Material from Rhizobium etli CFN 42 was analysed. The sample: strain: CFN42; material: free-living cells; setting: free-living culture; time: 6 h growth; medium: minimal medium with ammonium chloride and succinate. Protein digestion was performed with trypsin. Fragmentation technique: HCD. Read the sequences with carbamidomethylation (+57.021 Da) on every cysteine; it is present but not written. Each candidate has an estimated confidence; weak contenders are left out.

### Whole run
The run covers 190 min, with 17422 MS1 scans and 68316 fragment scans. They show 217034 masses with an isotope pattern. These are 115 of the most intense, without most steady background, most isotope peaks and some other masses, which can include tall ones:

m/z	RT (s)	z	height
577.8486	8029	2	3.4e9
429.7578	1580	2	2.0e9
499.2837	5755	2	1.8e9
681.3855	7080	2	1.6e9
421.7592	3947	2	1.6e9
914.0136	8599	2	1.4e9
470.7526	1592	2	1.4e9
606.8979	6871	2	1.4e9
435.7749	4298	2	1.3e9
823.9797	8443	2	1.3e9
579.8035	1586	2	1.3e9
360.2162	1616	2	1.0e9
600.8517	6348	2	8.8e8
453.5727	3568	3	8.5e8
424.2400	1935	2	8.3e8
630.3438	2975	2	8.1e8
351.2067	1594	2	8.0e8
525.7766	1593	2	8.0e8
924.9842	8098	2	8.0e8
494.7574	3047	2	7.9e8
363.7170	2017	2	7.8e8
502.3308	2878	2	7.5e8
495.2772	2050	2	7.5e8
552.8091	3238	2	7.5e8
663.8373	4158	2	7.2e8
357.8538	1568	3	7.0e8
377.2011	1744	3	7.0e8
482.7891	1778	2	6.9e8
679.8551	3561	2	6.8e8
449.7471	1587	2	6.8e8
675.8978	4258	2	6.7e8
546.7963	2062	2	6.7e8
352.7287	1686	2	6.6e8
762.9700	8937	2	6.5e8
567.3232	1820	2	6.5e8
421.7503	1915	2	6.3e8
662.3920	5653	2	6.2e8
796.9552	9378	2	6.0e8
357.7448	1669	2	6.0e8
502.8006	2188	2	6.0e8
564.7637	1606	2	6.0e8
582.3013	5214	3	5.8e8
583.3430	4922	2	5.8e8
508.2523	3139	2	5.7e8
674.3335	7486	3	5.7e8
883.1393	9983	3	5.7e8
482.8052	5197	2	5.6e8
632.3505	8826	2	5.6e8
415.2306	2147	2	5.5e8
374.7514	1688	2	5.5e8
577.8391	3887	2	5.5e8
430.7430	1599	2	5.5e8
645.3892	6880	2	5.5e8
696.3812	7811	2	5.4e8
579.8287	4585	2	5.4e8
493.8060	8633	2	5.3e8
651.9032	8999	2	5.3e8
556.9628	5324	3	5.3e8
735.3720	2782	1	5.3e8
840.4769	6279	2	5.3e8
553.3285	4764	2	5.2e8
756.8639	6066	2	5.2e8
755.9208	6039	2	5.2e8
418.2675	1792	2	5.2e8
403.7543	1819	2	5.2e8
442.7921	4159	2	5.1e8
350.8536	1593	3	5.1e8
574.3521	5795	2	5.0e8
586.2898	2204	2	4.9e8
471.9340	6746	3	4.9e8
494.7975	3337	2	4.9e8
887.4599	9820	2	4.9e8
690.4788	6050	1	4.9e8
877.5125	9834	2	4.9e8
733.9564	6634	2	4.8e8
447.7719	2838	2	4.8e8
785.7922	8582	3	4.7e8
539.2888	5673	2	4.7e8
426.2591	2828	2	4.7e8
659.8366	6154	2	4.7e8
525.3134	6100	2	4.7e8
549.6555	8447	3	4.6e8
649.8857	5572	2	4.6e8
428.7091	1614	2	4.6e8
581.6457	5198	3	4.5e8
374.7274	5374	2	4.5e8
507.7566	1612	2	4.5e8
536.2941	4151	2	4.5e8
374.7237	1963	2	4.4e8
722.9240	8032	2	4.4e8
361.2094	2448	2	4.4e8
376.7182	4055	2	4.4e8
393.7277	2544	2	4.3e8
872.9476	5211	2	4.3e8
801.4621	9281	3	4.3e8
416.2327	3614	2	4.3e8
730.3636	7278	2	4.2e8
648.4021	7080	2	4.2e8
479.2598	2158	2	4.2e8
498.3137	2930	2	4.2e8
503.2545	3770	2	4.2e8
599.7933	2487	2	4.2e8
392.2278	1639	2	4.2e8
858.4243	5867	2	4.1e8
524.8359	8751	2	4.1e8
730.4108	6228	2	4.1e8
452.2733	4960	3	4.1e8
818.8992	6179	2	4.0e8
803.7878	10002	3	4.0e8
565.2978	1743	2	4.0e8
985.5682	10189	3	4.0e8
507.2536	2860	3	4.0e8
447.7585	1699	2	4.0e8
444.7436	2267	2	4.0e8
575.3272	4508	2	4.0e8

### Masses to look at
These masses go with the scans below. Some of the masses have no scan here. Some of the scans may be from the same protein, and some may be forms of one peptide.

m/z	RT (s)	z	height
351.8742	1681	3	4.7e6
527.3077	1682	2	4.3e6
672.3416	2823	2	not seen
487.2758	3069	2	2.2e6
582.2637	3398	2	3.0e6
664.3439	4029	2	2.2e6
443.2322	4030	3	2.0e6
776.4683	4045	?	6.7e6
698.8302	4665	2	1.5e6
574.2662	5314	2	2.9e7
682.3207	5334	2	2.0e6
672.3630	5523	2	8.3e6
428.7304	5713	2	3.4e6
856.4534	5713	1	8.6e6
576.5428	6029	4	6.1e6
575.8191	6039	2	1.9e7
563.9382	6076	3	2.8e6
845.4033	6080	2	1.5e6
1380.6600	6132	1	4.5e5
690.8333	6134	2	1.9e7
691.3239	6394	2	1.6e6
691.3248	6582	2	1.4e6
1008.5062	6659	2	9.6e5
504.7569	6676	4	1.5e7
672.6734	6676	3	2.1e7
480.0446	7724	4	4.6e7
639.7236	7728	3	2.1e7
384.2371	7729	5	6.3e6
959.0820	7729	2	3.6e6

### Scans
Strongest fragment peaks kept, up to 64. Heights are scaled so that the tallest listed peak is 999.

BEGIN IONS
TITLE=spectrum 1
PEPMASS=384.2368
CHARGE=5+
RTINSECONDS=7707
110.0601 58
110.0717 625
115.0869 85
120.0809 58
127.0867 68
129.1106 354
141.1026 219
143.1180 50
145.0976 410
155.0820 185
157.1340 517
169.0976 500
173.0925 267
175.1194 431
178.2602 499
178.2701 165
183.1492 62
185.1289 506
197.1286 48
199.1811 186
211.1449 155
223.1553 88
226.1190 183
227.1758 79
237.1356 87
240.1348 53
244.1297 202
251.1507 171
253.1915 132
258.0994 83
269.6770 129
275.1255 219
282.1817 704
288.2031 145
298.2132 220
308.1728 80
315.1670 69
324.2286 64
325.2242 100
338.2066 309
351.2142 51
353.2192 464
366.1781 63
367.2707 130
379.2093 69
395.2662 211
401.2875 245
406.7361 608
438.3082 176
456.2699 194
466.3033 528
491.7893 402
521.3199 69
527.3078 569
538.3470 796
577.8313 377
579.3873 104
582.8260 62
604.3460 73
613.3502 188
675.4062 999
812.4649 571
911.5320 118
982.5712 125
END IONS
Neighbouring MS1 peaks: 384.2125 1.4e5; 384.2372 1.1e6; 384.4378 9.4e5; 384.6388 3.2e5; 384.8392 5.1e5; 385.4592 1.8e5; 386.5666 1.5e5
Peptide matches:
1. IAIPALLATAAVHHHLIR (firm, 99%)
Source protein: Glutamate synthase [NADPH] large chain (gltB, Q2K4B4)
Fragment ions: y1 = 175.1194, y2 = 288.2031, y3 = 401.2875, y4 = 538.3470, y4^2 = 269.6770, y5 = 675.4062, y5^2 = 338.2066, y6 = 812.4649, y6^2 = 406.7361, y7 = 911.5320, y7^2 = 456.2699, y8 = 982.5712, y8^2 = 491.7893, y9^2 = 527.3078, y10^2 = 577.8313, y11^2 = 613.3502, b2 = 185.1289, b3 = 298.2132, b4 = 395.2662, b5 = 466.3033, b6 = 579.3873, y4-NH3 = 521.3199, y11-H2O^2 = 604.3460, a2 = 157.1340, a4 = 367.2707, a5 = 438.3082, int PA-CO = 141.1026, int AT-CO = 145.0976, int AT-H2O = 155.0820, int PA = 169.0976, int AT = 173.0925, int IP-CO = 183.1492, int LL-CO = 199.1811, int IP = 211.1449, int HL-CO = 223.1553, int ATA-H2O = 226.1190, int LL = 227.1758, int VH = 237.1356, int ATA = 244.1297, int HL = 251.1507, int HH = 275.1255, int AIP = 282.1817, int AVH = 308.1728, int ATAA = 315.1670, int AIPA = 353.2192, int AAVH = 379.2093, immonium H = 110.0717

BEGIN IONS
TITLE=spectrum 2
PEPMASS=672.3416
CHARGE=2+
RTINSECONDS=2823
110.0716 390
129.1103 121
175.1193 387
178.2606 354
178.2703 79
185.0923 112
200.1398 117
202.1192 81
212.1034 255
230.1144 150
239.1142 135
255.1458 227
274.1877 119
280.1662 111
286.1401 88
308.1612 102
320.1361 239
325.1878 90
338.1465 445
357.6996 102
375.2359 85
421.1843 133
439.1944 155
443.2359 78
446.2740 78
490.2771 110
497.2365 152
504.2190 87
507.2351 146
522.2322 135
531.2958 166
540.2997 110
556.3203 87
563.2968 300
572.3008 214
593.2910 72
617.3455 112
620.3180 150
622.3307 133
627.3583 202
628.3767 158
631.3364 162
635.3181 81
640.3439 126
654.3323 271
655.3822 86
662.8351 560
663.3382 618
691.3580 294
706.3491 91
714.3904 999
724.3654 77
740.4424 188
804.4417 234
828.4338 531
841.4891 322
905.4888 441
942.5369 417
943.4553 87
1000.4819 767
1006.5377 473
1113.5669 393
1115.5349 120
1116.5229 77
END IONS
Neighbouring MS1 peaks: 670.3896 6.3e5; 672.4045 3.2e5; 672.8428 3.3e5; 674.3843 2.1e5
Peptide matches:
1. EAHTTLAIAM(ox)NR (firm, 99%)
Source protein: Glutamate synthase [NADPH] large chain (gltB, Q2K4B4)
Fragment ions: y1 = 175.1193, y4 = 507.2351, y5 = 620.3180, y6 = 691.3580, y7 = 804.4417, y8 = 905.4888, y9 = 1006.5377, y10^2 = 572.3008, b3 = 338.1465, b4 = 439.1944, b7 = 724.3654, y4-CH4SO = 443.2359, y5-CH4SO = 556.3203, y6-CH4SO = 627.3583, y7-CH4SO = 740.4424, y8-CH4SO = 841.4891, y9-CH4SO = 942.5369, y10-CH4SO^2 = 540.2997, y10-H2O^2 = 563.2968, b3-H2O = 320.1361, b4-H2O = 421.1843, b5-H2O = 522.2322, b6-H2O = 635.3181, b7-H2O = 706.3491, p-CH4SO^2 = 640.3439, p-H2O^2 = 663.3382, immonium H = 110.0716
Another precursor seems to contribute: QTIGDNPGNATVR (2+), giving b2 = 230.1144, y2 = 274.1877, y3 = 375.2359, y4 = 446.2740, y7 = 714.3904, y8 = 828.4338, y9 = 943.4553, y10 = 1000.4819, y11 = 1113.5669

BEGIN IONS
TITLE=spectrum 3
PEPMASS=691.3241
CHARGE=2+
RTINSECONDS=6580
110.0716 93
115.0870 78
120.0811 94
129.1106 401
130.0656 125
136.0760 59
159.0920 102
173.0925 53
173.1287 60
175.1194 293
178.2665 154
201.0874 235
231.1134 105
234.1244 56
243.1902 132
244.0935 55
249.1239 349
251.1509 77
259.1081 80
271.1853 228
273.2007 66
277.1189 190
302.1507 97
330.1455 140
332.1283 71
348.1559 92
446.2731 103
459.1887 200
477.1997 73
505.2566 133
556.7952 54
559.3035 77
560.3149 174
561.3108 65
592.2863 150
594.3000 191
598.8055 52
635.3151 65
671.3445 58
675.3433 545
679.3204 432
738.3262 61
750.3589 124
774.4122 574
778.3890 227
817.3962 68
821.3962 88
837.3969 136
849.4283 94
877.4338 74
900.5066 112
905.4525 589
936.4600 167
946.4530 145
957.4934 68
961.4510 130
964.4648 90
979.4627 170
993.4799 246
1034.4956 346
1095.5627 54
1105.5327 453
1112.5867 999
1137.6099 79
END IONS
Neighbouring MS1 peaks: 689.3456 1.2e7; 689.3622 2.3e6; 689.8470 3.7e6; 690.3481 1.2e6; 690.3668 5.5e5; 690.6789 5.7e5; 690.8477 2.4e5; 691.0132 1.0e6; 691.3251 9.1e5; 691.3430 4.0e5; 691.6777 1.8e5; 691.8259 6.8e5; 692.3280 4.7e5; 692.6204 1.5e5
Peptide matches:
1. EFAEMVN(deam)NSALR (good, 90%)
2. EFAEMVNN(deam)SALR (speculative, 10%)
Source protein: Glutamate synthase [NADPH] large chain (gltB, Q2K4B4)
Fragment ions (top candidate): y1 = 175.1194, y4 = 446.2731, y5 = 560.3149, y6 = 675.3433, y7 = 774.4122, y8 = 905.4525, y9 = 1034.4956, y10 = 1105.5327, b2 = 277.1189, b3 = 348.1559, b4 = 477.1997, b2-H2O = 259.1081, b3-H2O = 330.1455, b4-H2O = 459.1887, a2 = 249.1239, int AEM = 332.1283, immonium F = 120.0811

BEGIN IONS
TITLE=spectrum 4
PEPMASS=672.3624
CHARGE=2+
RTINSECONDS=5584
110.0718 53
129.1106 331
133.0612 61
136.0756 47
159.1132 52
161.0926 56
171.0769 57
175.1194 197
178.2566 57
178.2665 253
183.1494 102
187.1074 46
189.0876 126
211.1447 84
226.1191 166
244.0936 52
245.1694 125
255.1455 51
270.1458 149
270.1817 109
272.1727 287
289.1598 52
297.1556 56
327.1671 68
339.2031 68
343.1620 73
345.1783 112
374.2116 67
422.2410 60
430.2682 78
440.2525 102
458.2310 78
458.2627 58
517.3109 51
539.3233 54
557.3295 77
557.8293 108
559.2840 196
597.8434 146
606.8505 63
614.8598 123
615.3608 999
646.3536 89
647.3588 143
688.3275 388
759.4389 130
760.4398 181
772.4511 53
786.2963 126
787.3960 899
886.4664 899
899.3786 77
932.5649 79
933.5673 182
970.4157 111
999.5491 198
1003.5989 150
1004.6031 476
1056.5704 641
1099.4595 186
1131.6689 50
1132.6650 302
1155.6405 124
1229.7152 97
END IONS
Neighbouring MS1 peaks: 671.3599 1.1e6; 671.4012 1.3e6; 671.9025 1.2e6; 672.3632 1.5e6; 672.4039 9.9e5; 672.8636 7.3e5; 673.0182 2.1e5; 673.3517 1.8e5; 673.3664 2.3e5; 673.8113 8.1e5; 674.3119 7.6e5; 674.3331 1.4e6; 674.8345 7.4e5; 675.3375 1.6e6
Peptide matches:
1. TSVGLVVETGEPR (firm, 99%)
Source protein: Glutamate synthase [NADPH] large chain (gltB, Q2K4B4)
Fragment ions: y1 = 175.1194, y2 = 272.1727, y5 = 559.2840, y6 = 688.3275, y7 = 787.3960, y8 = 886.4664, y9 = 999.5491, y10 = 1056.5704, y11 = 1155.6405, b2 = 189.0876, b4 = 345.1783, b5 = 458.2627, b6 = 557.3295, y2-NH3 = 255.1455, b2-H2O = 171.0769, b3-H2O = 270.1458, b4-H2O = 327.1671, b5-H2O = 440.2525, b6-H2O = 539.3233, a2 = 161.0926, a5 = 430.2682, int SV-CO = 159.1132, int SV = 187.1074, int VGL = 270.1817

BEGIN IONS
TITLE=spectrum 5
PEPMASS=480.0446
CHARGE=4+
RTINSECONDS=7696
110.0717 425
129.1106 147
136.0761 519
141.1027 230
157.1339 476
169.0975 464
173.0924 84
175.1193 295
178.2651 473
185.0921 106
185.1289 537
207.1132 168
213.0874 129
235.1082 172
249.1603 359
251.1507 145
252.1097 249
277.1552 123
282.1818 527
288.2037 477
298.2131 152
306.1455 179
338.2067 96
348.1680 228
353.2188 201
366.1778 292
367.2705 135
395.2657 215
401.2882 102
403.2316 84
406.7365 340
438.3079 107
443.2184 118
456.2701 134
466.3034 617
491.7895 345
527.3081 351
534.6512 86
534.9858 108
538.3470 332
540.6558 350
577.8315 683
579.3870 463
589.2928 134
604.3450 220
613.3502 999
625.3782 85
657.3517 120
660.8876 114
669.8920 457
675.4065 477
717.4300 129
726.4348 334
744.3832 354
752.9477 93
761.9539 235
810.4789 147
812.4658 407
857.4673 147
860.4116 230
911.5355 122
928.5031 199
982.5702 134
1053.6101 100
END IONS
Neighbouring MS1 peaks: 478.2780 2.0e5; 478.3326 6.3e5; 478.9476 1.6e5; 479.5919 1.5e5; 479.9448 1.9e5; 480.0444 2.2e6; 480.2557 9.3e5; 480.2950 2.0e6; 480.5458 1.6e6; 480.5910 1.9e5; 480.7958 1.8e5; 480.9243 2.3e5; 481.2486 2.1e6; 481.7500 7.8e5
Same neutral mass as scan 1, at another charge and at about the same time. The peaks in common include scan 1's y6^2, y7, y7^2, y8, y8^2, y9^2, y10^2 and y11^2.
Peptide matches:
1. IAIPALLATAAVHHHLIR (firm, 99%)
Source protein: Glutamate synthase [NADPH] large chain (gltB, Q2K4B4)
Fragment ions: y1 = 175.1193, y2 = 288.2037, y3 = 401.2882, y4 = 538.3470, y5 = 675.4065, y5^2 = 338.2067, y6 = 812.4658, y6^2 = 406.7365, y7 = 911.5355, y7^2 = 456.2701, y8 = 982.5702, y8^2 = 491.7895, y9 = 1053.6101, y9^2 = 527.3081, y10^2 = 577.8315, y11^2 = 613.3502, y12^2 = 669.8920, y13^2 = 726.4348, y14^2 = 761.9539, y15^2 = 810.4789, y15^3 = 540.6558, b2 = 185.1289, b3 = 298.2131, b4 = 395.2657, b5 = 466.3034, b6 = 579.3870, y11-H2O^2 = 604.3450, y12-H2O^2 = 660.8876, y13-H2O^2 = 717.4300, y14-H2O^2 = 752.9477, a2 = 157.1339, a4 = 367.2705, a5 = 438.3079, int PA-CO = 141.1027, int PA = 169.0975, int AT = 173.0924, int HL = 251.1507, int AIP = 282.1818, int AIPA = 353.2188, immonium H = 110.0717

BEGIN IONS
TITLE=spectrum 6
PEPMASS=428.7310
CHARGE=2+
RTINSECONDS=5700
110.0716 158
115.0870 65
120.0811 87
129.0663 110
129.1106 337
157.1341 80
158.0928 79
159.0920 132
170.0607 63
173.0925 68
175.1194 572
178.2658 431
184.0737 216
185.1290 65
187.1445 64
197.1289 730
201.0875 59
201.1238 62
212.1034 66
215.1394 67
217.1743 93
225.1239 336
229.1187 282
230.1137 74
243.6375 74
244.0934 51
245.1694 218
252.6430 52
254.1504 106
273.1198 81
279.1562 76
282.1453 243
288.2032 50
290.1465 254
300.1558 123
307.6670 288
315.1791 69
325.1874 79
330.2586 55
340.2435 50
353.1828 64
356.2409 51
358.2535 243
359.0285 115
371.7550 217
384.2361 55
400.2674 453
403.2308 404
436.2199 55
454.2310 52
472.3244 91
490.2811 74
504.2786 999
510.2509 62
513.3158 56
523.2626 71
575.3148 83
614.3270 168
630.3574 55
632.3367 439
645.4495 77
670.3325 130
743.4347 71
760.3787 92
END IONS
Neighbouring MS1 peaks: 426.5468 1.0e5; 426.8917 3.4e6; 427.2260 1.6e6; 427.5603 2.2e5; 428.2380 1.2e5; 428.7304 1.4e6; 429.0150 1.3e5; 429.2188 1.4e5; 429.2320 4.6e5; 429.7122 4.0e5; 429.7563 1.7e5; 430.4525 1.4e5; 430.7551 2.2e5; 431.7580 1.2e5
Peptide matches:
1. (pyro)-QIGATLDR (firm, 99%)
Source protein: Glutamate synthase [NADPH] large chain (gltB, Q2K4B4)
Fragment ions: y1 = 175.1194, y2 = 290.1465, y3 = 403.2308, y4 = 504.2786, y4^2 = 252.6430, y5 = 575.3148, y6 = 632.3367, b2 = 225.1239, b3 = 282.1453, b4 = 353.1828, b5 = 454.2310, y1-NH3 = 158.0928, y2-NH3 = 273.1198, y4-H2O^2 = 243.6375, y5-H2O^2 = 279.1562, y6-H2O = 614.3270, y6-H2O^2 = 307.6670, b5-H2O = 436.2199, a2 = 197.1289, a3 = 254.1504, a4 = 325.1874, int GA = 129.0663, int AT = 173.0925, int TL-CO = 187.1445, int LD-CO = 201.1238, int GAT-H2O = 212.1034, int TL = 215.1394, int LD = 229.1187, int GAT = 230.1137

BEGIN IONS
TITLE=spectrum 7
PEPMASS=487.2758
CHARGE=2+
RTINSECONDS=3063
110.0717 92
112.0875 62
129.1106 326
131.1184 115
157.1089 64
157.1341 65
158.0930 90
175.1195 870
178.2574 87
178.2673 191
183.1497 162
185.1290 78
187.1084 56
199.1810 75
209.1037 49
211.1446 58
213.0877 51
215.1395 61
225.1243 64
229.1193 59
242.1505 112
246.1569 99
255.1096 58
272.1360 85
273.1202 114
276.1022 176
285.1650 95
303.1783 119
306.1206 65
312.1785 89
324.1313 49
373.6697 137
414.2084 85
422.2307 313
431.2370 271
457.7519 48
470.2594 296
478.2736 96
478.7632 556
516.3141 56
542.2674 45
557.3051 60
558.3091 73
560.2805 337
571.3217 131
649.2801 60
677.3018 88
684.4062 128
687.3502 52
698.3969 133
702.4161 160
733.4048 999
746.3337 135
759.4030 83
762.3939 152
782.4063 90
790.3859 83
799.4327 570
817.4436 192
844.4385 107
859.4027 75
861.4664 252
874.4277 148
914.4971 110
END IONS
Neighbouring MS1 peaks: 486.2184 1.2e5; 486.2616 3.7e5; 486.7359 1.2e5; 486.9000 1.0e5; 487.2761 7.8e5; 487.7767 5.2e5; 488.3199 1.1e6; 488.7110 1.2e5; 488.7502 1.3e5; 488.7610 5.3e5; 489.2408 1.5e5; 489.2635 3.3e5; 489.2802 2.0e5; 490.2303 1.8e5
Peptide matches:
1. RDVSLLDR (firm, 99%)
Source protein: Glutamate synthase [NADPH] large chain (gltB, Q2K4B4)
Fragment ions: y1 = 175.1195, y4 = 516.3141, y6 = 702.4161, y7 = 817.4436, b2 = 272.1360, b5 = 571.3217, b6 = 684.4062, b7 = 799.4327, y1-H2O = 157.1089, y1-NH3 = 158.0930, y2-NH3 = 273.1202, b2-NH3 = 255.1096, b7-NH3 = 782.4063, p-H2O^2 = 478.2736, p-NH3^2 = 478.7632, immonium R-NH3 = 112.0875

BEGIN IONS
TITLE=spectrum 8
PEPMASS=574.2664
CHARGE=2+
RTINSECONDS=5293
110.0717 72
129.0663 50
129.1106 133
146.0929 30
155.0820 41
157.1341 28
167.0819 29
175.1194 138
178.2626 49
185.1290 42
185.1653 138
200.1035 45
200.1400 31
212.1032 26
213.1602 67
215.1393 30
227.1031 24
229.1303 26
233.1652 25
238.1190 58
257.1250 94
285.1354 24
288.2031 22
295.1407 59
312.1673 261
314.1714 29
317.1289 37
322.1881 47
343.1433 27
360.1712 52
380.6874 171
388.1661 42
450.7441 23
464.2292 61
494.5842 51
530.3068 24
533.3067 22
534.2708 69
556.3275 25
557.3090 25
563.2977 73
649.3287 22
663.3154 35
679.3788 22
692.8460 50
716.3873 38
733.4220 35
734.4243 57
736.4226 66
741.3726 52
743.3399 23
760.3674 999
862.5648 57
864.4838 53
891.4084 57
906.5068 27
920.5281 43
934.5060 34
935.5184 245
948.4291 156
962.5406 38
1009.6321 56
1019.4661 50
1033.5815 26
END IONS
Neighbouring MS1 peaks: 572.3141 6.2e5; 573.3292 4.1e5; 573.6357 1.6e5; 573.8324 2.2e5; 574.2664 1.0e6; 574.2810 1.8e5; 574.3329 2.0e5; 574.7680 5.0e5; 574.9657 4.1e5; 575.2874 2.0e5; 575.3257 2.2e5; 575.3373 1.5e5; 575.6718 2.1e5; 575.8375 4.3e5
Peptide matches:
1. GAAGMPEMLDR (firm, 99%)
Source protein: Glutamate synthase [NADPH] large chain (gltB, Q2K4B4)
Fragment ions: y1 = 175.1194, y4 = 534.2708, y5 = 663.3154, y6 = 760.3674, y6^2 = 380.6874, y7 = 891.4084, y8 = 948.4291, y9 = 1019.4661, b2 = 129.0663, b3 = 200.1035, b4 = 257.1250, b5 = 388.1661, y6-NH3 = 743.3399, a4 = 229.1303, a5 = 360.1712, int PE = 227.1031

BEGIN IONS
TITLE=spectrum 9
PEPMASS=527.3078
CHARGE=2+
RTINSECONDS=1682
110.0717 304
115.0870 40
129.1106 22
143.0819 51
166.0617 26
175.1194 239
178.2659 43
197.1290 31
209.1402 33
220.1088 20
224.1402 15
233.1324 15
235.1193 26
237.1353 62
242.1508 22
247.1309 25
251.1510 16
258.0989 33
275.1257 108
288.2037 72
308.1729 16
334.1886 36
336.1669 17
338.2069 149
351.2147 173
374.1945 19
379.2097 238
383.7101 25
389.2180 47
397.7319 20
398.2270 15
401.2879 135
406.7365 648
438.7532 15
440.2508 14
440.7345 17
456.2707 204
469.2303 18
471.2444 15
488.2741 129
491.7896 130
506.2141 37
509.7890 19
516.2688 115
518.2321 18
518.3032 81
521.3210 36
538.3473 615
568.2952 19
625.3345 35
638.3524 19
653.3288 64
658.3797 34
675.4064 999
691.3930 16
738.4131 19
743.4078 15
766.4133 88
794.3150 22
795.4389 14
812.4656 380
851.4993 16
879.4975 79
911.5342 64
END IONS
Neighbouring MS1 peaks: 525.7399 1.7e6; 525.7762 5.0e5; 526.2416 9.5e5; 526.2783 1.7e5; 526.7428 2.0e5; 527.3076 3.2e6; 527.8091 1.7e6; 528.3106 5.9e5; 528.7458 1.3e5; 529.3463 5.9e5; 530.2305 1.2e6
Compared with scan 1, the neutral mass is about 863.55 Da lighter. Shared peaks include that scan's y4, y5, y5^2, y6, y6^2, y7, y7^2 and y8^2.
Peptide matches:
1. AAVHHHLIR (firm, 99%)
Source protein: Glutamate synthase [NADPH] large chain (gltB, Q2K4B4)
Fragment ions: y1 = 175.1194, y2 = 288.2037, y3 = 401.2879, y4 = 538.3473, y5 = 675.4064, y5^2 = 338.2069, y6 = 812.4656, y6^2 = 406.7365, y7 = 911.5342, y7^2 = 456.2707, y8^2 = 491.7896, b2 = 143.0819, b3 = 242.1508, b4 = 379.2097, b5 = 516.2688, b6 = 653.3288, b7 = 766.4133, b7^2 = 383.7101, b8 = 879.4975, b8^2 = 440.2508, y4-NH3 = 521.3210, y5-NH3 = 658.3797, y6-NH3 = 795.4389, y6-NH3^2 = 398.2270, b3-H2O = 224.1402, a2 = 115.0870, a4 = 351.2147, a5 = 488.2741, a6 = 625.3345, a7 = 738.4131, a8 = 851.4993, p-H2O^2 = 518.3032, int VH-CO = 209.1402, int VH = 237.1353, int HH-CO = 247.1309, int HL = 251.1510, int HH = 275.1257, int AVH = 308.1729, int VHH = 374.1945, immonium H = 110.0717

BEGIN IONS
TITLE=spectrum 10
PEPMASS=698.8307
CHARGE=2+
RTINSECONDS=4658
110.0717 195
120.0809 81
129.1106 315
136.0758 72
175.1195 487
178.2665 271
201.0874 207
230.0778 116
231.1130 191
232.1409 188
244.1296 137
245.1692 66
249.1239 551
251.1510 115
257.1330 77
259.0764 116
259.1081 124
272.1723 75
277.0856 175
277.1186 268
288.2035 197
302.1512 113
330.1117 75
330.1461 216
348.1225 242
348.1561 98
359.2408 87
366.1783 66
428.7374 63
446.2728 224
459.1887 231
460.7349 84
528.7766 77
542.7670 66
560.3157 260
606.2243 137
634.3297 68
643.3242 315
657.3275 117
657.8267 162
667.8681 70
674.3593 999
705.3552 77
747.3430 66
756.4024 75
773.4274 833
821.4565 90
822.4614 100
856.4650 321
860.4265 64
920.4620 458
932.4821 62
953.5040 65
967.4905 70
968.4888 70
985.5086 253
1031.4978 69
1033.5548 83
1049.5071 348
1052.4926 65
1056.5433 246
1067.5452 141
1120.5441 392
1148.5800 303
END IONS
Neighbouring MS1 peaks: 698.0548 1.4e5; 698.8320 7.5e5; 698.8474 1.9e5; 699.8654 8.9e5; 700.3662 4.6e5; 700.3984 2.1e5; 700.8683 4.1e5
Against scan 3, this peptide measures about 15.01 Da heavier. The peaks in common include that scan's b2, b3, y1, y4 and y5. Moved by the same mass: scan 3's y8 to 920.4620, y9 to 1049.5071, y10 to 1120.5441.
Peptide matches:
1. EFAEM(ox)VNNSALR (firm, 99%)
Source protein: Glutamate synthase [NADPH] large chain (gltB, Q2K4B4)
Fragment ions: y1 = 175.1195, y2 = 288.2035, y3 = 359.2408, y4 = 446.2728, y5 = 560.3157, y6 = 674.3593, y7 = 773.4274, y8 = 920.4620, y8^2 = 460.7349, y9 = 1049.5071, y10 = 1120.5441, b2 = 277.1186, b3 = 348.1561, y6-NH3 = 657.3275, y7-NH3 = 756.4024, y8-CH4SO = 856.4650, y8-CH4SO^2 = 428.7374, y9-CH4SO = 985.5086, y9-H2O = 1031.4978, y10-CH4SO = 1056.5433, b2-H2O = 259.1081, b3-H2O = 330.1461, b4-H2O = 459.1887, b5-H2O = 606.2243, a2 = 249.1239, int AE = 201.0874, int EM(ox)-H2O = 259.0764, int EM(ox) = 277.0856, int AEM(ox)-H2O = 330.1117, int AEM(ox) = 348.1225, immonium F = 120.0809

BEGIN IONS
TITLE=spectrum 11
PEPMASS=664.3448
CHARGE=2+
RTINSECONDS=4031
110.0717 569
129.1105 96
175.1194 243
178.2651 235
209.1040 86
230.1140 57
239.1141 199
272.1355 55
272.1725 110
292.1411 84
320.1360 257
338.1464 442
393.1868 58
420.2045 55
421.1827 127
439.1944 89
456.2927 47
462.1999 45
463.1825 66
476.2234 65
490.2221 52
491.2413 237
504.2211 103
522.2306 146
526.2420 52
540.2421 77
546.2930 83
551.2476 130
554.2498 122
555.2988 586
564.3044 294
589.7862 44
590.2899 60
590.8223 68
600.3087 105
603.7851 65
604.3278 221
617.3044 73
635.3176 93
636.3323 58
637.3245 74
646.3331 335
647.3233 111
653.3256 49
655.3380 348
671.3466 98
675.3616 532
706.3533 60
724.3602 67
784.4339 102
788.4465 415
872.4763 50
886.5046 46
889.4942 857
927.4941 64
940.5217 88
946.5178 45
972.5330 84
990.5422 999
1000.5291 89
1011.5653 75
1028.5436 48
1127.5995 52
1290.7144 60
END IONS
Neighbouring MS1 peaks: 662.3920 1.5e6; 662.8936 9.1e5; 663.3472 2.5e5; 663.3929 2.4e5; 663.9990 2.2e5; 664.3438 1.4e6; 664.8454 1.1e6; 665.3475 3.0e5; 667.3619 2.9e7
Against scan 2, the neutral mass is about 15.99 Da lighter. Shared peaks include that scan's b3, b4, b7 and y1. Shifted by that mass: that scan's y4 to 491.2413, y5 to 604.3278, y6 to 675.3616, y7 to 788.4465, y8 to 889.4942.
Peptide matches:
1. EAHTTLAIAMNR (firm, 99%)
Source protein: Glutamate synthase [NADPH] large chain (gltB, Q2K4B4)
Fragment ions: y1 = 175.1194, y3 = 420.2045, y4 = 491.2413, y5 = 604.3278, y6 = 675.3616, y7 = 788.4465, y8 = 889.4942, y9 = 990.5422, y10 = 1127.5995, y10^2 = 564.3044, b3 = 338.1464, b4 = 439.1944, b5 = 540.2421, b6 = 653.3256, b7 = 724.3602, y2-NH3 = 272.1355, y9-H2O = 972.5330, y10-H2O^2 = 555.2988, y11-H2O^2 = 590.8223, b3-H2O = 320.1360, b4-H2O = 421.1827, b5-H2O = 522.2306, b6-H2O = 635.3176, b7-H2O = 706.3533, p-H2O^2 = 655.3380, int AH = 209.1040, int HT = 239.1141, immonium H = 110.0717

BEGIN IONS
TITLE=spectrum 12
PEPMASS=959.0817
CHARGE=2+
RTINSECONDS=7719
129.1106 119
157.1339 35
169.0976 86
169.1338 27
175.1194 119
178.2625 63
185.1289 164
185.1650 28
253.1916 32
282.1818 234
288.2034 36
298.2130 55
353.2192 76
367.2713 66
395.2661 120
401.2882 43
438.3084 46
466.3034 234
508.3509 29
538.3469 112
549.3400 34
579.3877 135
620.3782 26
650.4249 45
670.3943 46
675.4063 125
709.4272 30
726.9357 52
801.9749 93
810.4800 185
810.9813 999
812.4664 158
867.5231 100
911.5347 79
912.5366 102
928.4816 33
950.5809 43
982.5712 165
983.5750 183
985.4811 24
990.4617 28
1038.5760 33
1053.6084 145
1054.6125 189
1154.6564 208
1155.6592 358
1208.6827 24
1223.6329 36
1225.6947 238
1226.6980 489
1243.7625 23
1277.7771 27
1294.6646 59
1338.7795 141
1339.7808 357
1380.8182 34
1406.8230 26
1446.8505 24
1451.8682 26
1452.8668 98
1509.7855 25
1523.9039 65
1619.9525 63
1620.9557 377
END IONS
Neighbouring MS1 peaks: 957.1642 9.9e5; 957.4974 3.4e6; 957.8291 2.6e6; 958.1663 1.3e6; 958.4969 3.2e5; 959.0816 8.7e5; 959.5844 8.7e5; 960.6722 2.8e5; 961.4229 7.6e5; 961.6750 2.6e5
Same neutral mass as scan 5, in a different charge state and at about the same time. Shared peaks include that scan's y3, y4, y5, y6, y7, y8, y9 and y15^2.
Peptide matches:
1. IAIPALLATAAVHHHLIR (firm, 99%)
Source protein: Glutamate synthase [NADPH] large chain (gltB, Q2K4B4)
Fragment ions: y1 = 175.1194, y2 = 288.2034, y3 = 401.2882, y4 = 538.3469, y5 = 675.4063, y6 = 812.4664, y7 = 911.5347, y8 = 982.5712, y9 = 1053.6084, y10 = 1154.6564, y11 = 1225.6947, y12 = 1338.7795, y13 = 1451.8682, y15 = 1619.9525, y15^2 = 810.4800, b2 = 185.1289, b3 = 298.2130, b4 = 395.2661, b5 = 466.3034, b6 = 579.3877, a2 = 157.1339, a4 = 367.2713, a5 = 438.3084, int AIP = 282.1818, int AIPA = 353.2192, y8 M+1 = 983.5750, y9 M+1 = 1054.6125

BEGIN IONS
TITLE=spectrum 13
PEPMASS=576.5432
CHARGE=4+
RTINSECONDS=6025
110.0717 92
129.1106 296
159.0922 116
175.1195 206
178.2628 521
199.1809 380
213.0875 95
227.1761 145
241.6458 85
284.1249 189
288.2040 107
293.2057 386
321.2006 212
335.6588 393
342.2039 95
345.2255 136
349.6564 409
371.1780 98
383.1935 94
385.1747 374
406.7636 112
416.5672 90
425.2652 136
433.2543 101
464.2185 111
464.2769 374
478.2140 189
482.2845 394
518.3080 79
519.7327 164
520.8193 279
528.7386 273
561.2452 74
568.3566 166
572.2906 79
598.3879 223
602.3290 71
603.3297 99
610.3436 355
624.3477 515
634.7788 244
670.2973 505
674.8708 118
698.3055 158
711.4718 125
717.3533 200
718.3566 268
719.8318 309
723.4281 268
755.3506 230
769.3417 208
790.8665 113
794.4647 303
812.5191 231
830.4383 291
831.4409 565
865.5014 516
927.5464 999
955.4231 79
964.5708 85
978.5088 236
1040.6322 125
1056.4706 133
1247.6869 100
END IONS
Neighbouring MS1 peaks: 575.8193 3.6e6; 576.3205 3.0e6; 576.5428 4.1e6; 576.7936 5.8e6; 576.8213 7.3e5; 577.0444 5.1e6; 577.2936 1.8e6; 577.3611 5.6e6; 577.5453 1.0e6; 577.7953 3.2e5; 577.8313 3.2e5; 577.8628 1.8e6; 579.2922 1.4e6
Peptide matches:
1. MRGESHAWTPDAVAALQHAVR (firm, 99%)
Source protein: Glutamate synthase [NADPH] large chain (gltB, Q2K4B4)
Fragment ions: y1 = 175.1195, y3 = 345.2255, y4 = 482.2845, y4^2 = 241.6458, y5 = 610.3436, y6 = 723.4281, y7 = 794.4647, y8 = 865.5014, y8^2 = 433.2543, y9 = 964.5708, y10^2 = 518.3080, y12 = 1247.6869, y12^2 = 624.3477, y12^3 = 416.5672, y13^2 = 674.8708, b5 = 561.2452, b6 = 698.3055, b6^2 = 349.6564, b7 = 769.3417, b7^2 = 385.1747, b8 = 955.4231, b8^2 = 478.2140, b9 = 1056.4706, b9^2 = 528.7386, b11^2 = 634.7788, b12^2 = 670.2973, b13^2 = 719.8318, b14^2 = 755.3506, b15^2 = 790.8665, y4-H2O = 464.2769, b9-H2O^2 = 519.7327, p-NH3^4 = 572.2906, int PD = 213.0875, int PDA = 284.1249, int PDAV = 383.1935, immonium H = 110.0717, immonium W = 159.0922

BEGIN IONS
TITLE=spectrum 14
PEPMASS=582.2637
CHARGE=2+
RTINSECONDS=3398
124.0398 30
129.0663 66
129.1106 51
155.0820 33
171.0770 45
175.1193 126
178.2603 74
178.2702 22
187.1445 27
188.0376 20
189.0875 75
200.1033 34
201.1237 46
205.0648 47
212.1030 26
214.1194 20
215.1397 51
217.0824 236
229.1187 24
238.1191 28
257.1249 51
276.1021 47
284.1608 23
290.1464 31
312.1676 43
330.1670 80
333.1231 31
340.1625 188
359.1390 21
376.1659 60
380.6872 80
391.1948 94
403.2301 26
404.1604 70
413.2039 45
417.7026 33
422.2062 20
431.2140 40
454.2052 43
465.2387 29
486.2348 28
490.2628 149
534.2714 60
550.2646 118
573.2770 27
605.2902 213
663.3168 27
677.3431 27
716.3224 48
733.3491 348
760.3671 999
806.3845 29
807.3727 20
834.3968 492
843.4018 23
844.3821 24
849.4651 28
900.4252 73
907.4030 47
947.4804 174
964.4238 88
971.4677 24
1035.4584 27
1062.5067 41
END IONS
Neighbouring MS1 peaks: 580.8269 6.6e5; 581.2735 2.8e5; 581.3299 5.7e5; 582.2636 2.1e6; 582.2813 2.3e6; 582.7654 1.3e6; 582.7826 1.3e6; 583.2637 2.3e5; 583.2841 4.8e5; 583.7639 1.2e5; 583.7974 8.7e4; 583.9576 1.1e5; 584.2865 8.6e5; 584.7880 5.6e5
Compared with scan 8, the neutral mass is about 15.99 Da heavier. Shared peaks include that scan's b2, b3, b4, y1, y4, y5, y6 and y6^2. Shifted by that mass: scan 8's b5 to 404.1604, y7 to 907.4030, y8 to 964.4238, y9 to 1035.4584.
Peptide matches:
1. GAAGM(ox)PEMLDR (firm, 99%)
Source protein: Glutamate synthase [NADPH] large chain (gltB, Q2K4B4)
Fragment ions: y1 = 175.1193, y2 = 290.1464, y3 = 403.2301, y4 = 534.2714, y5 = 663.3168, y6 = 760.3671, y6^2 = 380.6872, y7 = 907.4030, y7^2 = 454.2052, y8 = 964.4238, y9 = 1035.4584, b2 = 129.0663, b3 = 200.1033, b4 = 257.1249, b5 = 404.1604, y7-CH4SO = 843.4018, y7-CH4SO^2 = 422.2062, y8-CH4SO = 900.4252, y9-CH4SO = 971.4677, b5-CH4SO = 340.1625, a5 = 376.1659, p-CH4SO^2 = 550.2646, int AGM(ox) = 276.1021
Another precursor seems to contribute: TDLTQDVSER (2+), giving b2 = 217.0824, b3 = 330.1670, y3 = 391.1948, b4 = 431.2140, y4 = 490.2628, y5 = 605.2902, y6 = 733.3491, y7 = 834.3968, y8 = 947.4804, y9 = 1062.5067

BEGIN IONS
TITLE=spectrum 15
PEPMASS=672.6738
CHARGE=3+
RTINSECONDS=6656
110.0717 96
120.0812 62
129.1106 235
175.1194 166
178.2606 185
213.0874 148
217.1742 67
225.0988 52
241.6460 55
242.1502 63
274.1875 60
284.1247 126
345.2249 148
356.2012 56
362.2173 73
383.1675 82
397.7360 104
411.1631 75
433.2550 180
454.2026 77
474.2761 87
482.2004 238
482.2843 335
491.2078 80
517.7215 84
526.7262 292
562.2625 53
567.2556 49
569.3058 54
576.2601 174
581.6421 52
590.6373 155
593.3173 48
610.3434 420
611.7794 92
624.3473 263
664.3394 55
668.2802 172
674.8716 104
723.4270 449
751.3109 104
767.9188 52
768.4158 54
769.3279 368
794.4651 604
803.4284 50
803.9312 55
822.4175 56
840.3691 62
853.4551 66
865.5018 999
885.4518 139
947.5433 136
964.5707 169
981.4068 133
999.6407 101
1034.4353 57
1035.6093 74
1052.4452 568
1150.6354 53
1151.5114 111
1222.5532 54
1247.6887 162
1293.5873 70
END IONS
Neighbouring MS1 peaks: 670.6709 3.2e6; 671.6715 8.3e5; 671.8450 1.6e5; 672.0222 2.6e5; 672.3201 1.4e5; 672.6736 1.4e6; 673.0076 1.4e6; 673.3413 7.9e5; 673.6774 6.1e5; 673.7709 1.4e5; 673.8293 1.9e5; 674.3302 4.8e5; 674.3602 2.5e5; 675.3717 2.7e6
Compared with scan 13, the neutral mass is about 287.14 Da lighter. The peaks in common include scan 13's y6, y7, y8, y8^2, y9, y12, y12^2 and y13^2. Moved by the same mass, divided by the ion's charge: scan 13's b6 to 411.1631 (b4 here), b7 to 482.2004 (b5 here), b8 to 668.2802 (b6 here), b9 to 769.3279 (b7 here), b11^2 to 491.2078 (b9^2 here).
Peptide matches:
1. GESHAWTPDAVAALQHAVR (firm, 99%)
Source protein: Glutamate synthase [NADPH] large chain (gltB, Q2K4B4)
Fragment ions: y1 = 175.1194, y2 = 274.1875, y3 = 345.2249, y4 = 482.2843, y4^2 = 241.6460, y5 = 610.3434, y6 = 723.4270, y6^2 = 362.2173, y7 = 794.4651, y7^2 = 397.7360, y8 = 865.5018, y8^2 = 433.2550, y9 = 964.5707, y10 = 1035.6093, y11 = 1150.6354, y12 = 1247.6887, y12^2 = 624.3473, y13^2 = 674.8716, y14^2 = 767.9188, y15^2 = 803.4284, y16^3 = 581.6421, b4 = 411.1631, b5 = 482.2004, b6 = 668.2802, b7 = 769.3279, b9 = 981.4068, b9^2 = 491.2078, b10 = 1052.4452, b10^2 = 526.7262, b11 = 1151.5114, b11^2 = 576.2601, b12 = 1222.5532, b12^2 = 611.7794, b13 = 1293.5873, y5-NH3 = 593.3173, y9-NH3 = 947.5433, y9-NH3^2 = 474.2761, b7-H2O = 751.3109, b10-H2O = 1034.4353, b10-H2O^2 = 517.7215, b11-H2O^2 = 567.2556, a4 = 383.1675, a5 = 454.2026, int PD = 213.0874, int SH = 225.0988, int LQ = 242.1502, int PDA = 284.1247, immonium H = 110.0717, y14^2 M+1 = 768.4158, y15^2 M+1 = 803.9312

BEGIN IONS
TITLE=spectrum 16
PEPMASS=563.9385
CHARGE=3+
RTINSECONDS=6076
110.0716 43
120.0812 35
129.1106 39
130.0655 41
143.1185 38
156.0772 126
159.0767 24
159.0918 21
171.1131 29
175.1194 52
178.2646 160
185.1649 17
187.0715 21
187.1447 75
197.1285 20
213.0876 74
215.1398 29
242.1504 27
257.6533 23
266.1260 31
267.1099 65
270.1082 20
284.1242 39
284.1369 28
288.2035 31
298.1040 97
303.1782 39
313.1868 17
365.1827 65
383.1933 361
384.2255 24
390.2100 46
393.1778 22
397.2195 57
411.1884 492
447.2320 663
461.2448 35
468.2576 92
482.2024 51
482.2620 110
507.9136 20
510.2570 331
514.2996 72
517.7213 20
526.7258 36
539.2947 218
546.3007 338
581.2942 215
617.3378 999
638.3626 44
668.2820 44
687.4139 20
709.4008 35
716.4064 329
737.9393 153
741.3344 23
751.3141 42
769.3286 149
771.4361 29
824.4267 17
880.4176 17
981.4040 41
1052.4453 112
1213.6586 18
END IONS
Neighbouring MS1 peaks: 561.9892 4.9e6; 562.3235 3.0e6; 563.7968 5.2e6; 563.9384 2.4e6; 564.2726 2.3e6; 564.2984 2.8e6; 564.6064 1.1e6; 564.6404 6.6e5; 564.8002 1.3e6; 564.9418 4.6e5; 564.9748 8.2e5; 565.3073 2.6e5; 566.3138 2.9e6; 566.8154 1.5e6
Relative to scan 15, the neutral mass is about 326.21 Da lighter. Recurring here: scan 15's b5, b6, b7, b9, b10 and b10^2. Moved by the same mass: scan 15's y4 to 156.0772 (y1 here), y5 to 284.1369 (y2 here), y6 to 397.2195 (y3 here), y7 to 468.2576 (y4 here), y8 to 539.2947 (y5 here).
Peptide matches:
1. GESHAWTPDAVAALQH (firm, 99%)
Source protein: Glutamate synthase [NADPH] large chain (gltB, Q2K4B4)
Fragment ions: y1 = 156.0772, y2 = 284.1369, y3 = 397.2195, y4 = 468.2576, y5 = 539.2947, y6 = 638.3626, y7 = 709.4008, y8 = 824.4267, y9^2 = 461.2448, b2 = 187.0715, b5 = 482.2024, b6 = 668.2820, b7 = 769.3286, b9 = 981.4040, b10 = 1052.4453, b10^2 = 526.7258, y2-H2O = 266.1260, y2-NH3 = 267.1099, b7-H2O = 751.3141, b10-H2O^2 = 517.7213, a2 = 159.0767, a7 = 741.3344, int AVA = 242.1504, int PDA = 284.1242, int ALQ = 313.1868, int PDAV = 383.1933, int AALQ = 384.2255, immonium H = 110.0716, immonium W = 159.0918

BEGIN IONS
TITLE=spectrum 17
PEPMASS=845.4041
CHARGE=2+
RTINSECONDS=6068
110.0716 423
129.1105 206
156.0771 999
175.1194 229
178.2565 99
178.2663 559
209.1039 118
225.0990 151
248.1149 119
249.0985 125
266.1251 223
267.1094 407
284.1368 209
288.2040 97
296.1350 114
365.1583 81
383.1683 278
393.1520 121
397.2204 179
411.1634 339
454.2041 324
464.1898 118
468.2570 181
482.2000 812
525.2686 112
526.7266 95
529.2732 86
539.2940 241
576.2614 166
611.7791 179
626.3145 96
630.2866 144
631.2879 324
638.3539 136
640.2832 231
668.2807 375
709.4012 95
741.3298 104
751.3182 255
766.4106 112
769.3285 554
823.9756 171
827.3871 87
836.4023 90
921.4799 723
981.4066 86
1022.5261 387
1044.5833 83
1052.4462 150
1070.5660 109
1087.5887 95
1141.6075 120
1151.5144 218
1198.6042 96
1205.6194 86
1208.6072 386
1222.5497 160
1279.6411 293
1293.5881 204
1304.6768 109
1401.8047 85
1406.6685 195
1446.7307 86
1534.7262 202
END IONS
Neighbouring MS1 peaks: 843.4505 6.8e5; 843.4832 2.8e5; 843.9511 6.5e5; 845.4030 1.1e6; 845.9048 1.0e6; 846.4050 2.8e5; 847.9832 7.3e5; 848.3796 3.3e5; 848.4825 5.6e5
The same neutral mass as scan 16, at another charge and at about the same time. The peaks in common include scan 16's b10, b10^2, y1, y2, y3, y4, y5 and y7.
Peptide matches:
1. GESHAWTPDAVAALQH (firm, 99%)
Source protein: Glutamate synthase [NADPH] large chain (gltB, Q2K4B4)
Fragment ions: y1 = 156.0771, y2 = 284.1368, y3 = 397.2204, y4 = 468.2570, y5 = 539.2940, y7 = 709.4012, y9 = 921.4799, y10 = 1022.5261, y11 = 1208.6072, y12 = 1279.6411, b4 = 411.1634, b5 = 482.2000, b6 = 668.2807, b7 = 769.3285, b9 = 981.4066, b10 = 1052.4462, b10^2 = 526.7266, b11 = 1151.5144, b11^2 = 576.2614, b12 = 1222.5497, b12^2 = 611.7791, b13 = 1293.5881, b14 = 1406.6685, b15 = 1534.7262, y2-H2O = 266.1251, y2-NH3 = 267.1094, b4-H2O = 393.1520, b5-H2O = 464.1898, b7-H2O = 751.3182, a4 = 383.1683, a5 = 454.2041, a6 = 640.2832, a7 = 741.3298, p-H2O^2 = 836.4023, int HA = 209.1039, int SH = 225.0990, int SHA = 296.1350, int PDAVAA = 525.2686, immonium H = 110.0716

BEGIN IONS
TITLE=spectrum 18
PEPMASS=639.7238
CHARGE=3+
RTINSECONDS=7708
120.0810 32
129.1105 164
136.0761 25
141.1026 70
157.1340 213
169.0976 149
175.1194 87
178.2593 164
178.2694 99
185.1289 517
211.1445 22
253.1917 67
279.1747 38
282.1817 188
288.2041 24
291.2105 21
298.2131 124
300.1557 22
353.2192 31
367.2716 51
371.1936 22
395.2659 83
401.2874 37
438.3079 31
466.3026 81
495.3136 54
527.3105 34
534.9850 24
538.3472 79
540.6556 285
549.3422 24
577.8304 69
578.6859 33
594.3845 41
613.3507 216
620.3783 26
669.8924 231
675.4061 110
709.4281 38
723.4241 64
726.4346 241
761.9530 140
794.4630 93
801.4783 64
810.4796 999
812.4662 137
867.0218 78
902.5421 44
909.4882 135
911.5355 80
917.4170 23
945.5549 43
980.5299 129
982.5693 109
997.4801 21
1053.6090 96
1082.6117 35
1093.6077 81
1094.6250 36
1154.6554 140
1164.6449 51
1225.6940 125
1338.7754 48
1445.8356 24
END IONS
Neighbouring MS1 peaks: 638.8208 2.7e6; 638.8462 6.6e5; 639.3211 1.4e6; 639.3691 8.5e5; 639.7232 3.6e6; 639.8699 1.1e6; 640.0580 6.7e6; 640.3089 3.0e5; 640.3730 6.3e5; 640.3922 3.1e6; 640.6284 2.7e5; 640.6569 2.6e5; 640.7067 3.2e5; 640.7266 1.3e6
Same neutral mass as scan 5, at another charge and at about the same time. Shared peaks include scan 5's y9^2, y10^2, y11^2, y12^2, y13^2, y14^2, y15^2 and y15^3.
Peptide matches:
1. IAIPALLATAAVHHHLIR (firm, 99%)
Source protein: Glutamate synthase [NADPH] large chain (gltB, Q2K4B4)
Fragment ions: y1 = 175.1194, y2 = 288.2041, y3 = 401.2874, y4 = 538.3472, y5 = 675.4061, y6 = 812.4662, y7 = 911.5355, y8 = 982.5693, y9 = 1053.6090, y9^2 = 527.3105, y10 = 1154.6554, y10^2 = 577.8304, y11 = 1225.6940, y11^2 = 613.3507, y12 = 1338.7754, y12^2 = 669.8924, y13^2 = 726.4346, y14^2 = 761.9530, y15^2 = 810.4796, y15^3 = 540.6556, y16^2 = 867.0218, y17^2 = 902.5421, b2 = 185.1289, b3 = 298.2131, b4 = 395.2659, b5 = 466.3026, y15-H2O^2 = 801.4783, a2 = 157.1340, a4 = 367.2716, a5 = 438.3079, int PA-CO = 141.1026, int PA = 169.0976, int IP = 211.1445, int AIP = 282.1817, int AIPA = 353.2192

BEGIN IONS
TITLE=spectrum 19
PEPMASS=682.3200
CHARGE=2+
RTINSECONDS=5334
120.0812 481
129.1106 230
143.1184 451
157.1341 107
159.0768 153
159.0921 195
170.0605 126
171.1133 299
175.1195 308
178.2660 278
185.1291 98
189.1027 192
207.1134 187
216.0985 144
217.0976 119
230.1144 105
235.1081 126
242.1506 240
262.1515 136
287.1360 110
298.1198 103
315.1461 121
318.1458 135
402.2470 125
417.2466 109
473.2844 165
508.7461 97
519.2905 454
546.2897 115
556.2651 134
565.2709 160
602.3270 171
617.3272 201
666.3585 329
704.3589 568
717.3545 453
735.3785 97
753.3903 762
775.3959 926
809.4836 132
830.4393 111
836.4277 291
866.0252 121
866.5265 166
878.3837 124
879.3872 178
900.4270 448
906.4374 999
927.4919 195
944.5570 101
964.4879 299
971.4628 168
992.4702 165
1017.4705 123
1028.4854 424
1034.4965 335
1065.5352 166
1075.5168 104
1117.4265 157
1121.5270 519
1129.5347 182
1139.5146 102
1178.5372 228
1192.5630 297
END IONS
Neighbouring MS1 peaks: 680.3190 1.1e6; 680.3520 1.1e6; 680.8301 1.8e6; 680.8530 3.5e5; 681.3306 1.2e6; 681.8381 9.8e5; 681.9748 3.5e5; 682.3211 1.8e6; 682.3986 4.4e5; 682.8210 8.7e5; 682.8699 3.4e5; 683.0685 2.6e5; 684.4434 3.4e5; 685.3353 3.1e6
Peptide matches:
1. FSTGAM(ox)SFGSISR (firm, 99%)
Source protein: Glutamate synthase [NADPH] large chain (gltB, Q2K4B4)
Fragment ions: y1 = 175.1195, y2 = 262.1515, y5 = 519.2905, y6 = 666.3585, y7 = 753.3903, y8 = 900.4270, y9 = 971.4628, y10 = 1028.4854, y11 = 1129.5347, y11^2 = 565.2709, b2 = 235.1081, y7-H2O = 735.3785, y8-CH4SO = 836.4277, y10-CH4SO = 964.4879, y11-CH4SO = 1065.5352, y11-H2O^2 = 556.2651, b2-H2O = 217.0976, b3-H2O = 318.1458, a2 = 207.1134, int TGA = 230.1144, immonium F = 120.0812

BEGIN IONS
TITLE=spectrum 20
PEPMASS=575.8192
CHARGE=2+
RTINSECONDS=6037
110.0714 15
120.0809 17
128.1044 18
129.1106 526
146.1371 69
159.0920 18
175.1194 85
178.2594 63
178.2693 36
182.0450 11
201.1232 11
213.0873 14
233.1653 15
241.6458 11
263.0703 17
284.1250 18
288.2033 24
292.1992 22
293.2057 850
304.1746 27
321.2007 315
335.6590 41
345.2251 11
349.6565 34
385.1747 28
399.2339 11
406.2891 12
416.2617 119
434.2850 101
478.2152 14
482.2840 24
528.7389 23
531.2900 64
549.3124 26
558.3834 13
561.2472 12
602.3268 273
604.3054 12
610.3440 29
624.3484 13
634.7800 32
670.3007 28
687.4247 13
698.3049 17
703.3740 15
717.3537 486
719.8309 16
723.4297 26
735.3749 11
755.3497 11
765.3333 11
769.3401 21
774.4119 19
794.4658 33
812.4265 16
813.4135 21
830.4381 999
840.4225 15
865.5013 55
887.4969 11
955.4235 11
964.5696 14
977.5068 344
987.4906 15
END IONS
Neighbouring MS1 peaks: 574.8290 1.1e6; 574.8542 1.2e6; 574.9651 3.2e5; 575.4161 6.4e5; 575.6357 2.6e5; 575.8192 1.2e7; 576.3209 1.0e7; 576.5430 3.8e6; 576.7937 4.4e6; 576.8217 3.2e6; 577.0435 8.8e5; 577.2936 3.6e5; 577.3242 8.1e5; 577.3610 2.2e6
Compared with scan 15, the neutral mass is about 865.38 Da lighter. Shared peaks include that scan's y1, y3, y4, y5, y6, y7, y8 and y9.
Peptide matches:
1. DAVAALQHAVR (good, 85%)
2. other (speculative, 15%)
Source protein: Glutamate synthase [NADPH] large chain (gltB, Q2K4B4)
Fragment ions: y1 = 175.1194, y3 = 345.2251, y4 = 482.2840, y5 = 610.3440, y6 = 723.4297, y7 = 794.4658, y8 = 865.5013, y9 = 964.5696, immonium H = 110.0714

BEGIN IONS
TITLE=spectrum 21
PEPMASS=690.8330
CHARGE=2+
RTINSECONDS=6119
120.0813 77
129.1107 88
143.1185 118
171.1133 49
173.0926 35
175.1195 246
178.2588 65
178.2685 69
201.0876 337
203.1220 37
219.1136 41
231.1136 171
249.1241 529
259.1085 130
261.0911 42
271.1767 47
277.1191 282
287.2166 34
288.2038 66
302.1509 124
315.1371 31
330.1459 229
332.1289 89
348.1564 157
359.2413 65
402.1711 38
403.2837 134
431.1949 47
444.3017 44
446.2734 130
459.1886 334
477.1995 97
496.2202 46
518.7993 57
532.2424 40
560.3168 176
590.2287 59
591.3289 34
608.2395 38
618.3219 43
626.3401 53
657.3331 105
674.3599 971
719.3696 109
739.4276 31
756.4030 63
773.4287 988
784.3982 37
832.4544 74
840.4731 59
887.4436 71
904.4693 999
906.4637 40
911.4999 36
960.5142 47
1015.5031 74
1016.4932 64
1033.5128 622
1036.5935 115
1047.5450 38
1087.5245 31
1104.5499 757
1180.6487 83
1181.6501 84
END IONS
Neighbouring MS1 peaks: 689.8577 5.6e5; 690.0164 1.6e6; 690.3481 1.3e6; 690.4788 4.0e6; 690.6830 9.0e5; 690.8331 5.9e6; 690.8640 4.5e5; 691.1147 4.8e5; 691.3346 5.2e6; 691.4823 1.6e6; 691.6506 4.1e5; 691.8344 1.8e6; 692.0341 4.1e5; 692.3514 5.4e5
Compared with scan 3, the neutral mass is about 0.98 Da lighter. Recurring here: scan 3's b2, b3, b4, y1, y4 and y5. Shifted by that mass: scan 3's y6 to 674.3599, y7 to 773.4287, y8 to 904.4693, y9 to 1033.5128, y10 to 1104.5499.
Peptide matches:
1. EFAEMVNNSALR (firm, 99%)
Source protein: Glutamate synthase [NADPH] large chain (gltB, Q2K4B4)
Fragment ions: y1 = 175.1195, y2 = 288.2038, y3 = 359.2413, y4 = 446.2734, y5 = 560.3168, y6 = 674.3599, y7 = 773.4287, y8 = 904.4693, y9 = 1033.5128, y10 = 1104.5499, b2 = 277.1191, b3 = 348.1564, b4 = 477.1995, b5 = 608.2395, y2-NH3 = 271.1767, y6-NH3 = 657.3331, y7-NH3 = 756.4030, y8-NH3 = 887.4436, y9-H2O = 1015.5031, y9-NH3 = 1016.4932, y10-NH3 = 1087.5245, b2-H2O = 259.1085, b3-H2O = 330.1459, b4-H2O = 459.1886, b5-H2O = 590.2287, a2 = 249.1241, int AE-CO = 173.0926, int AE = 201.0876, int FA = 219.1136, int EM = 261.0911, int AEM = 332.1289, int AEMV = 431.1949, immonium F = 120.0813

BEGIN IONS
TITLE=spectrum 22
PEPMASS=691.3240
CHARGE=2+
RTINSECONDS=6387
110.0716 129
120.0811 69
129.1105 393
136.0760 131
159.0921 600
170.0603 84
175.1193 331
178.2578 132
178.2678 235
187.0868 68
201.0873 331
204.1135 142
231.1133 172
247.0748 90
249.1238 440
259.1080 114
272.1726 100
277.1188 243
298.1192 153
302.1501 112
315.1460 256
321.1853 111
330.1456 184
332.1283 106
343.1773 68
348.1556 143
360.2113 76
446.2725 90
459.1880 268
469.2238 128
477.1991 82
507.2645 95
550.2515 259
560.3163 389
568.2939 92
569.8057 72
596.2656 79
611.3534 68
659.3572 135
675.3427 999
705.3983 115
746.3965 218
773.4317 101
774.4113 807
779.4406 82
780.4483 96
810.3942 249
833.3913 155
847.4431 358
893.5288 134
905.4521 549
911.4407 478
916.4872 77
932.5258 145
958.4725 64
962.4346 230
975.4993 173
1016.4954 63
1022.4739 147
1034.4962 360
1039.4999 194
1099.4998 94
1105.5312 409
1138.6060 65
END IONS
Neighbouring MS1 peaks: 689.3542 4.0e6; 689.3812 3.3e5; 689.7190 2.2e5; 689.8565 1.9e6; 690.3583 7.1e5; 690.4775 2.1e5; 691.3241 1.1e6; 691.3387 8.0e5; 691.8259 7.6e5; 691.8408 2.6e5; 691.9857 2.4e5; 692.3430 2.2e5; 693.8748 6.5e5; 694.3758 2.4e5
The same precursor as scan 3, but 3 min earlier. Shared peaks include that scan's y1, y4, y5, y6, y7, y8, y9 and y10.
Peptide matches:
1. EFAEMVN(deam)NSALR (firm, 98%)
Source protein: Glutamate synthase [NADPH] large chain (gltB, Q2K4B4)
Fragment ions: y1 = 175.1193, y4 = 446.2725, y5 = 560.3163, y6 = 675.3427, y7 = 774.4113, y8 = 905.4521, y9 = 1034.4962, y10 = 1105.5312, b2 = 277.1188, b3 = 348.1556, b4 = 477.1991, b2-H2O = 259.1080, b3-H2O = 330.1456, b4-H2O = 459.1880, a2 = 249.1238, int AE = 201.0873, int AEM = 332.1283, immonium F = 120.0811

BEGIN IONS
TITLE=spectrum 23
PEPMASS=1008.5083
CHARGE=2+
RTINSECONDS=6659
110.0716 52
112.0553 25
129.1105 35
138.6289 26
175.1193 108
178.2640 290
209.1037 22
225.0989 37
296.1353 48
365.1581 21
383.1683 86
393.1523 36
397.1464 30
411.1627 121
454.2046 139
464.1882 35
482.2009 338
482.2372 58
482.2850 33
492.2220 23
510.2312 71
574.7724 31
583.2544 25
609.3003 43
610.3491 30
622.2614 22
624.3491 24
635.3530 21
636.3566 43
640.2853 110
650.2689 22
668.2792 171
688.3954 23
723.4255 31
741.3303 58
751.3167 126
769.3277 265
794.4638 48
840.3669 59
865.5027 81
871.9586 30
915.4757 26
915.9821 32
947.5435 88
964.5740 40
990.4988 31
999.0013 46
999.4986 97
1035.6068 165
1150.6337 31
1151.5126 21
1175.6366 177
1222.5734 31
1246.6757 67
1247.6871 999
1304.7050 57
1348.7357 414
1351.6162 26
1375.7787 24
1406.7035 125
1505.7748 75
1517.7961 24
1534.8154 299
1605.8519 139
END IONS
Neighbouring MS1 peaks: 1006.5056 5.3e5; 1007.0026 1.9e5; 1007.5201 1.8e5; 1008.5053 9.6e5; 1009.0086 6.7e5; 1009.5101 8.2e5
Same neutral mass as scan 15, in a different charge state and at about the same time. Shared peaks include scan 15's y6, y7, y8, y9, y10, y11, y12 and y12^2.
Peptide matches:
1. GESHAWTPDAVAALQHAVR (firm, 99%)
Source protein: Glutamate synthase [NADPH] large chain (gltB, Q2K4B4)
Fragment ions: y1 = 175.1193, y4 = 482.2850, y5 = 610.3491, y6 = 723.4255, y7 = 794.4638, y8 = 865.5027, y9 = 964.5740, y10 = 1035.6068, y11 = 1150.6337, y12 = 1247.6871, y12^2 = 624.3491, y13 = 1348.7357, y14 = 1534.8154, y15 = 1605.8519, y16^2 = 871.9586, y17^2 = 915.4757, b4 = 411.1627, b5 = 482.2009, b6 = 668.2792, b7 = 769.3277, b11 = 1151.5126, y9-NH3 = 947.5435, y14-NH3 = 1517.7961, b4-H2O = 393.1523, b5-H2O = 464.1882, b6-H2O = 650.2689, b7-H2O = 751.3167, a4 = 383.1683, a5 = 454.2046, a6 = 640.2853, a7 = 741.3303, p-H2O^2 = 999.4986, int HA = 209.1037, int SH = 225.0989, int SHA = 296.1353, immonium H = 110.0716, y17^2 M+1 = 915.9821

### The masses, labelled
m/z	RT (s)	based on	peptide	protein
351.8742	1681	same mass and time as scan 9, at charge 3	AAVHHHLIR	gltB
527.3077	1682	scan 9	AAVHHHLIR	gltB
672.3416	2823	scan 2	EAHTTLAIAM(ox)NR	gltB
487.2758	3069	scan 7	RDVSLLDR	gltB
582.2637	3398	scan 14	GAAGM(ox)PEMLDR	gltB
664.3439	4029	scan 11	EAHTTLAIAMNR	gltB
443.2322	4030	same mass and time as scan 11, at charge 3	EAHTTLAIAMNR	gltB
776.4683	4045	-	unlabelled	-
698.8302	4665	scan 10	EFAEM(ox)VNNSALR	gltB
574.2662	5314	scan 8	GAAGMPEMLDR	gltB
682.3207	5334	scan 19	FSTGAM(ox)SFGSISR	gltB
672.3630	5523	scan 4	TSVGLVVETGEPR	gltB
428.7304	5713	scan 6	(pyro)-QIGATLDR	gltB
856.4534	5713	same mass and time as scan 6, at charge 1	(pyro)-QIGATLDR	gltB
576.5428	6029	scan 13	MRGESHAWTPDAVAALQHAVR	gltB
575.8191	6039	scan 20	DAVAALQHAVR	gltB
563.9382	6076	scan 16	GESHAWTPDAVAALQH	gltB
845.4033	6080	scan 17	GESHAWTPDAVAALQH	gltB
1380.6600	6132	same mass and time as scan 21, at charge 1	EFAEMVNNSALR	gltB
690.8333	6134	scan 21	EFAEMVNNSALR	gltB
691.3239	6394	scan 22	EFAEMVN(deam)NSALR	gltB
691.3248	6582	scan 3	EFAEMVN(deam)NSALR (site uncertain)	gltB
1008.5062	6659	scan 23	GESHAWTPDAVAALQHAVR	gltB
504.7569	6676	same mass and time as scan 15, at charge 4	GESHAWTPDAVAALQHAVR	gltB
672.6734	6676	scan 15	GESHAWTPDAVAALQHAVR	gltB
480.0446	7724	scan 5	IAIPALLATAAVHHHLIR	gltB
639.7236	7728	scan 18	IAIPALLATAAVHHHLIR	gltB
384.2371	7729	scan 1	IAIPALLATAAVHHHLIR	gltB
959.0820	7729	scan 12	IAIPALLATAAVHHHLIR	gltB

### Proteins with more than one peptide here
- Scans 1, 2, 3, 4, 5, 6, 7, 8, 9, 10, 11, 12, 13, 14, 15, 16, 17, 18, 19, 20, 21, 22 and 23: 13 peptides of Glutamate synthase [NADPH] large chain (gltB, Q2K4B4). These scans cover residues 391-398, 491-498, 631-641, 669-686, 691-703, 840-860, 869-880 and 916-940 of its 1573 residues.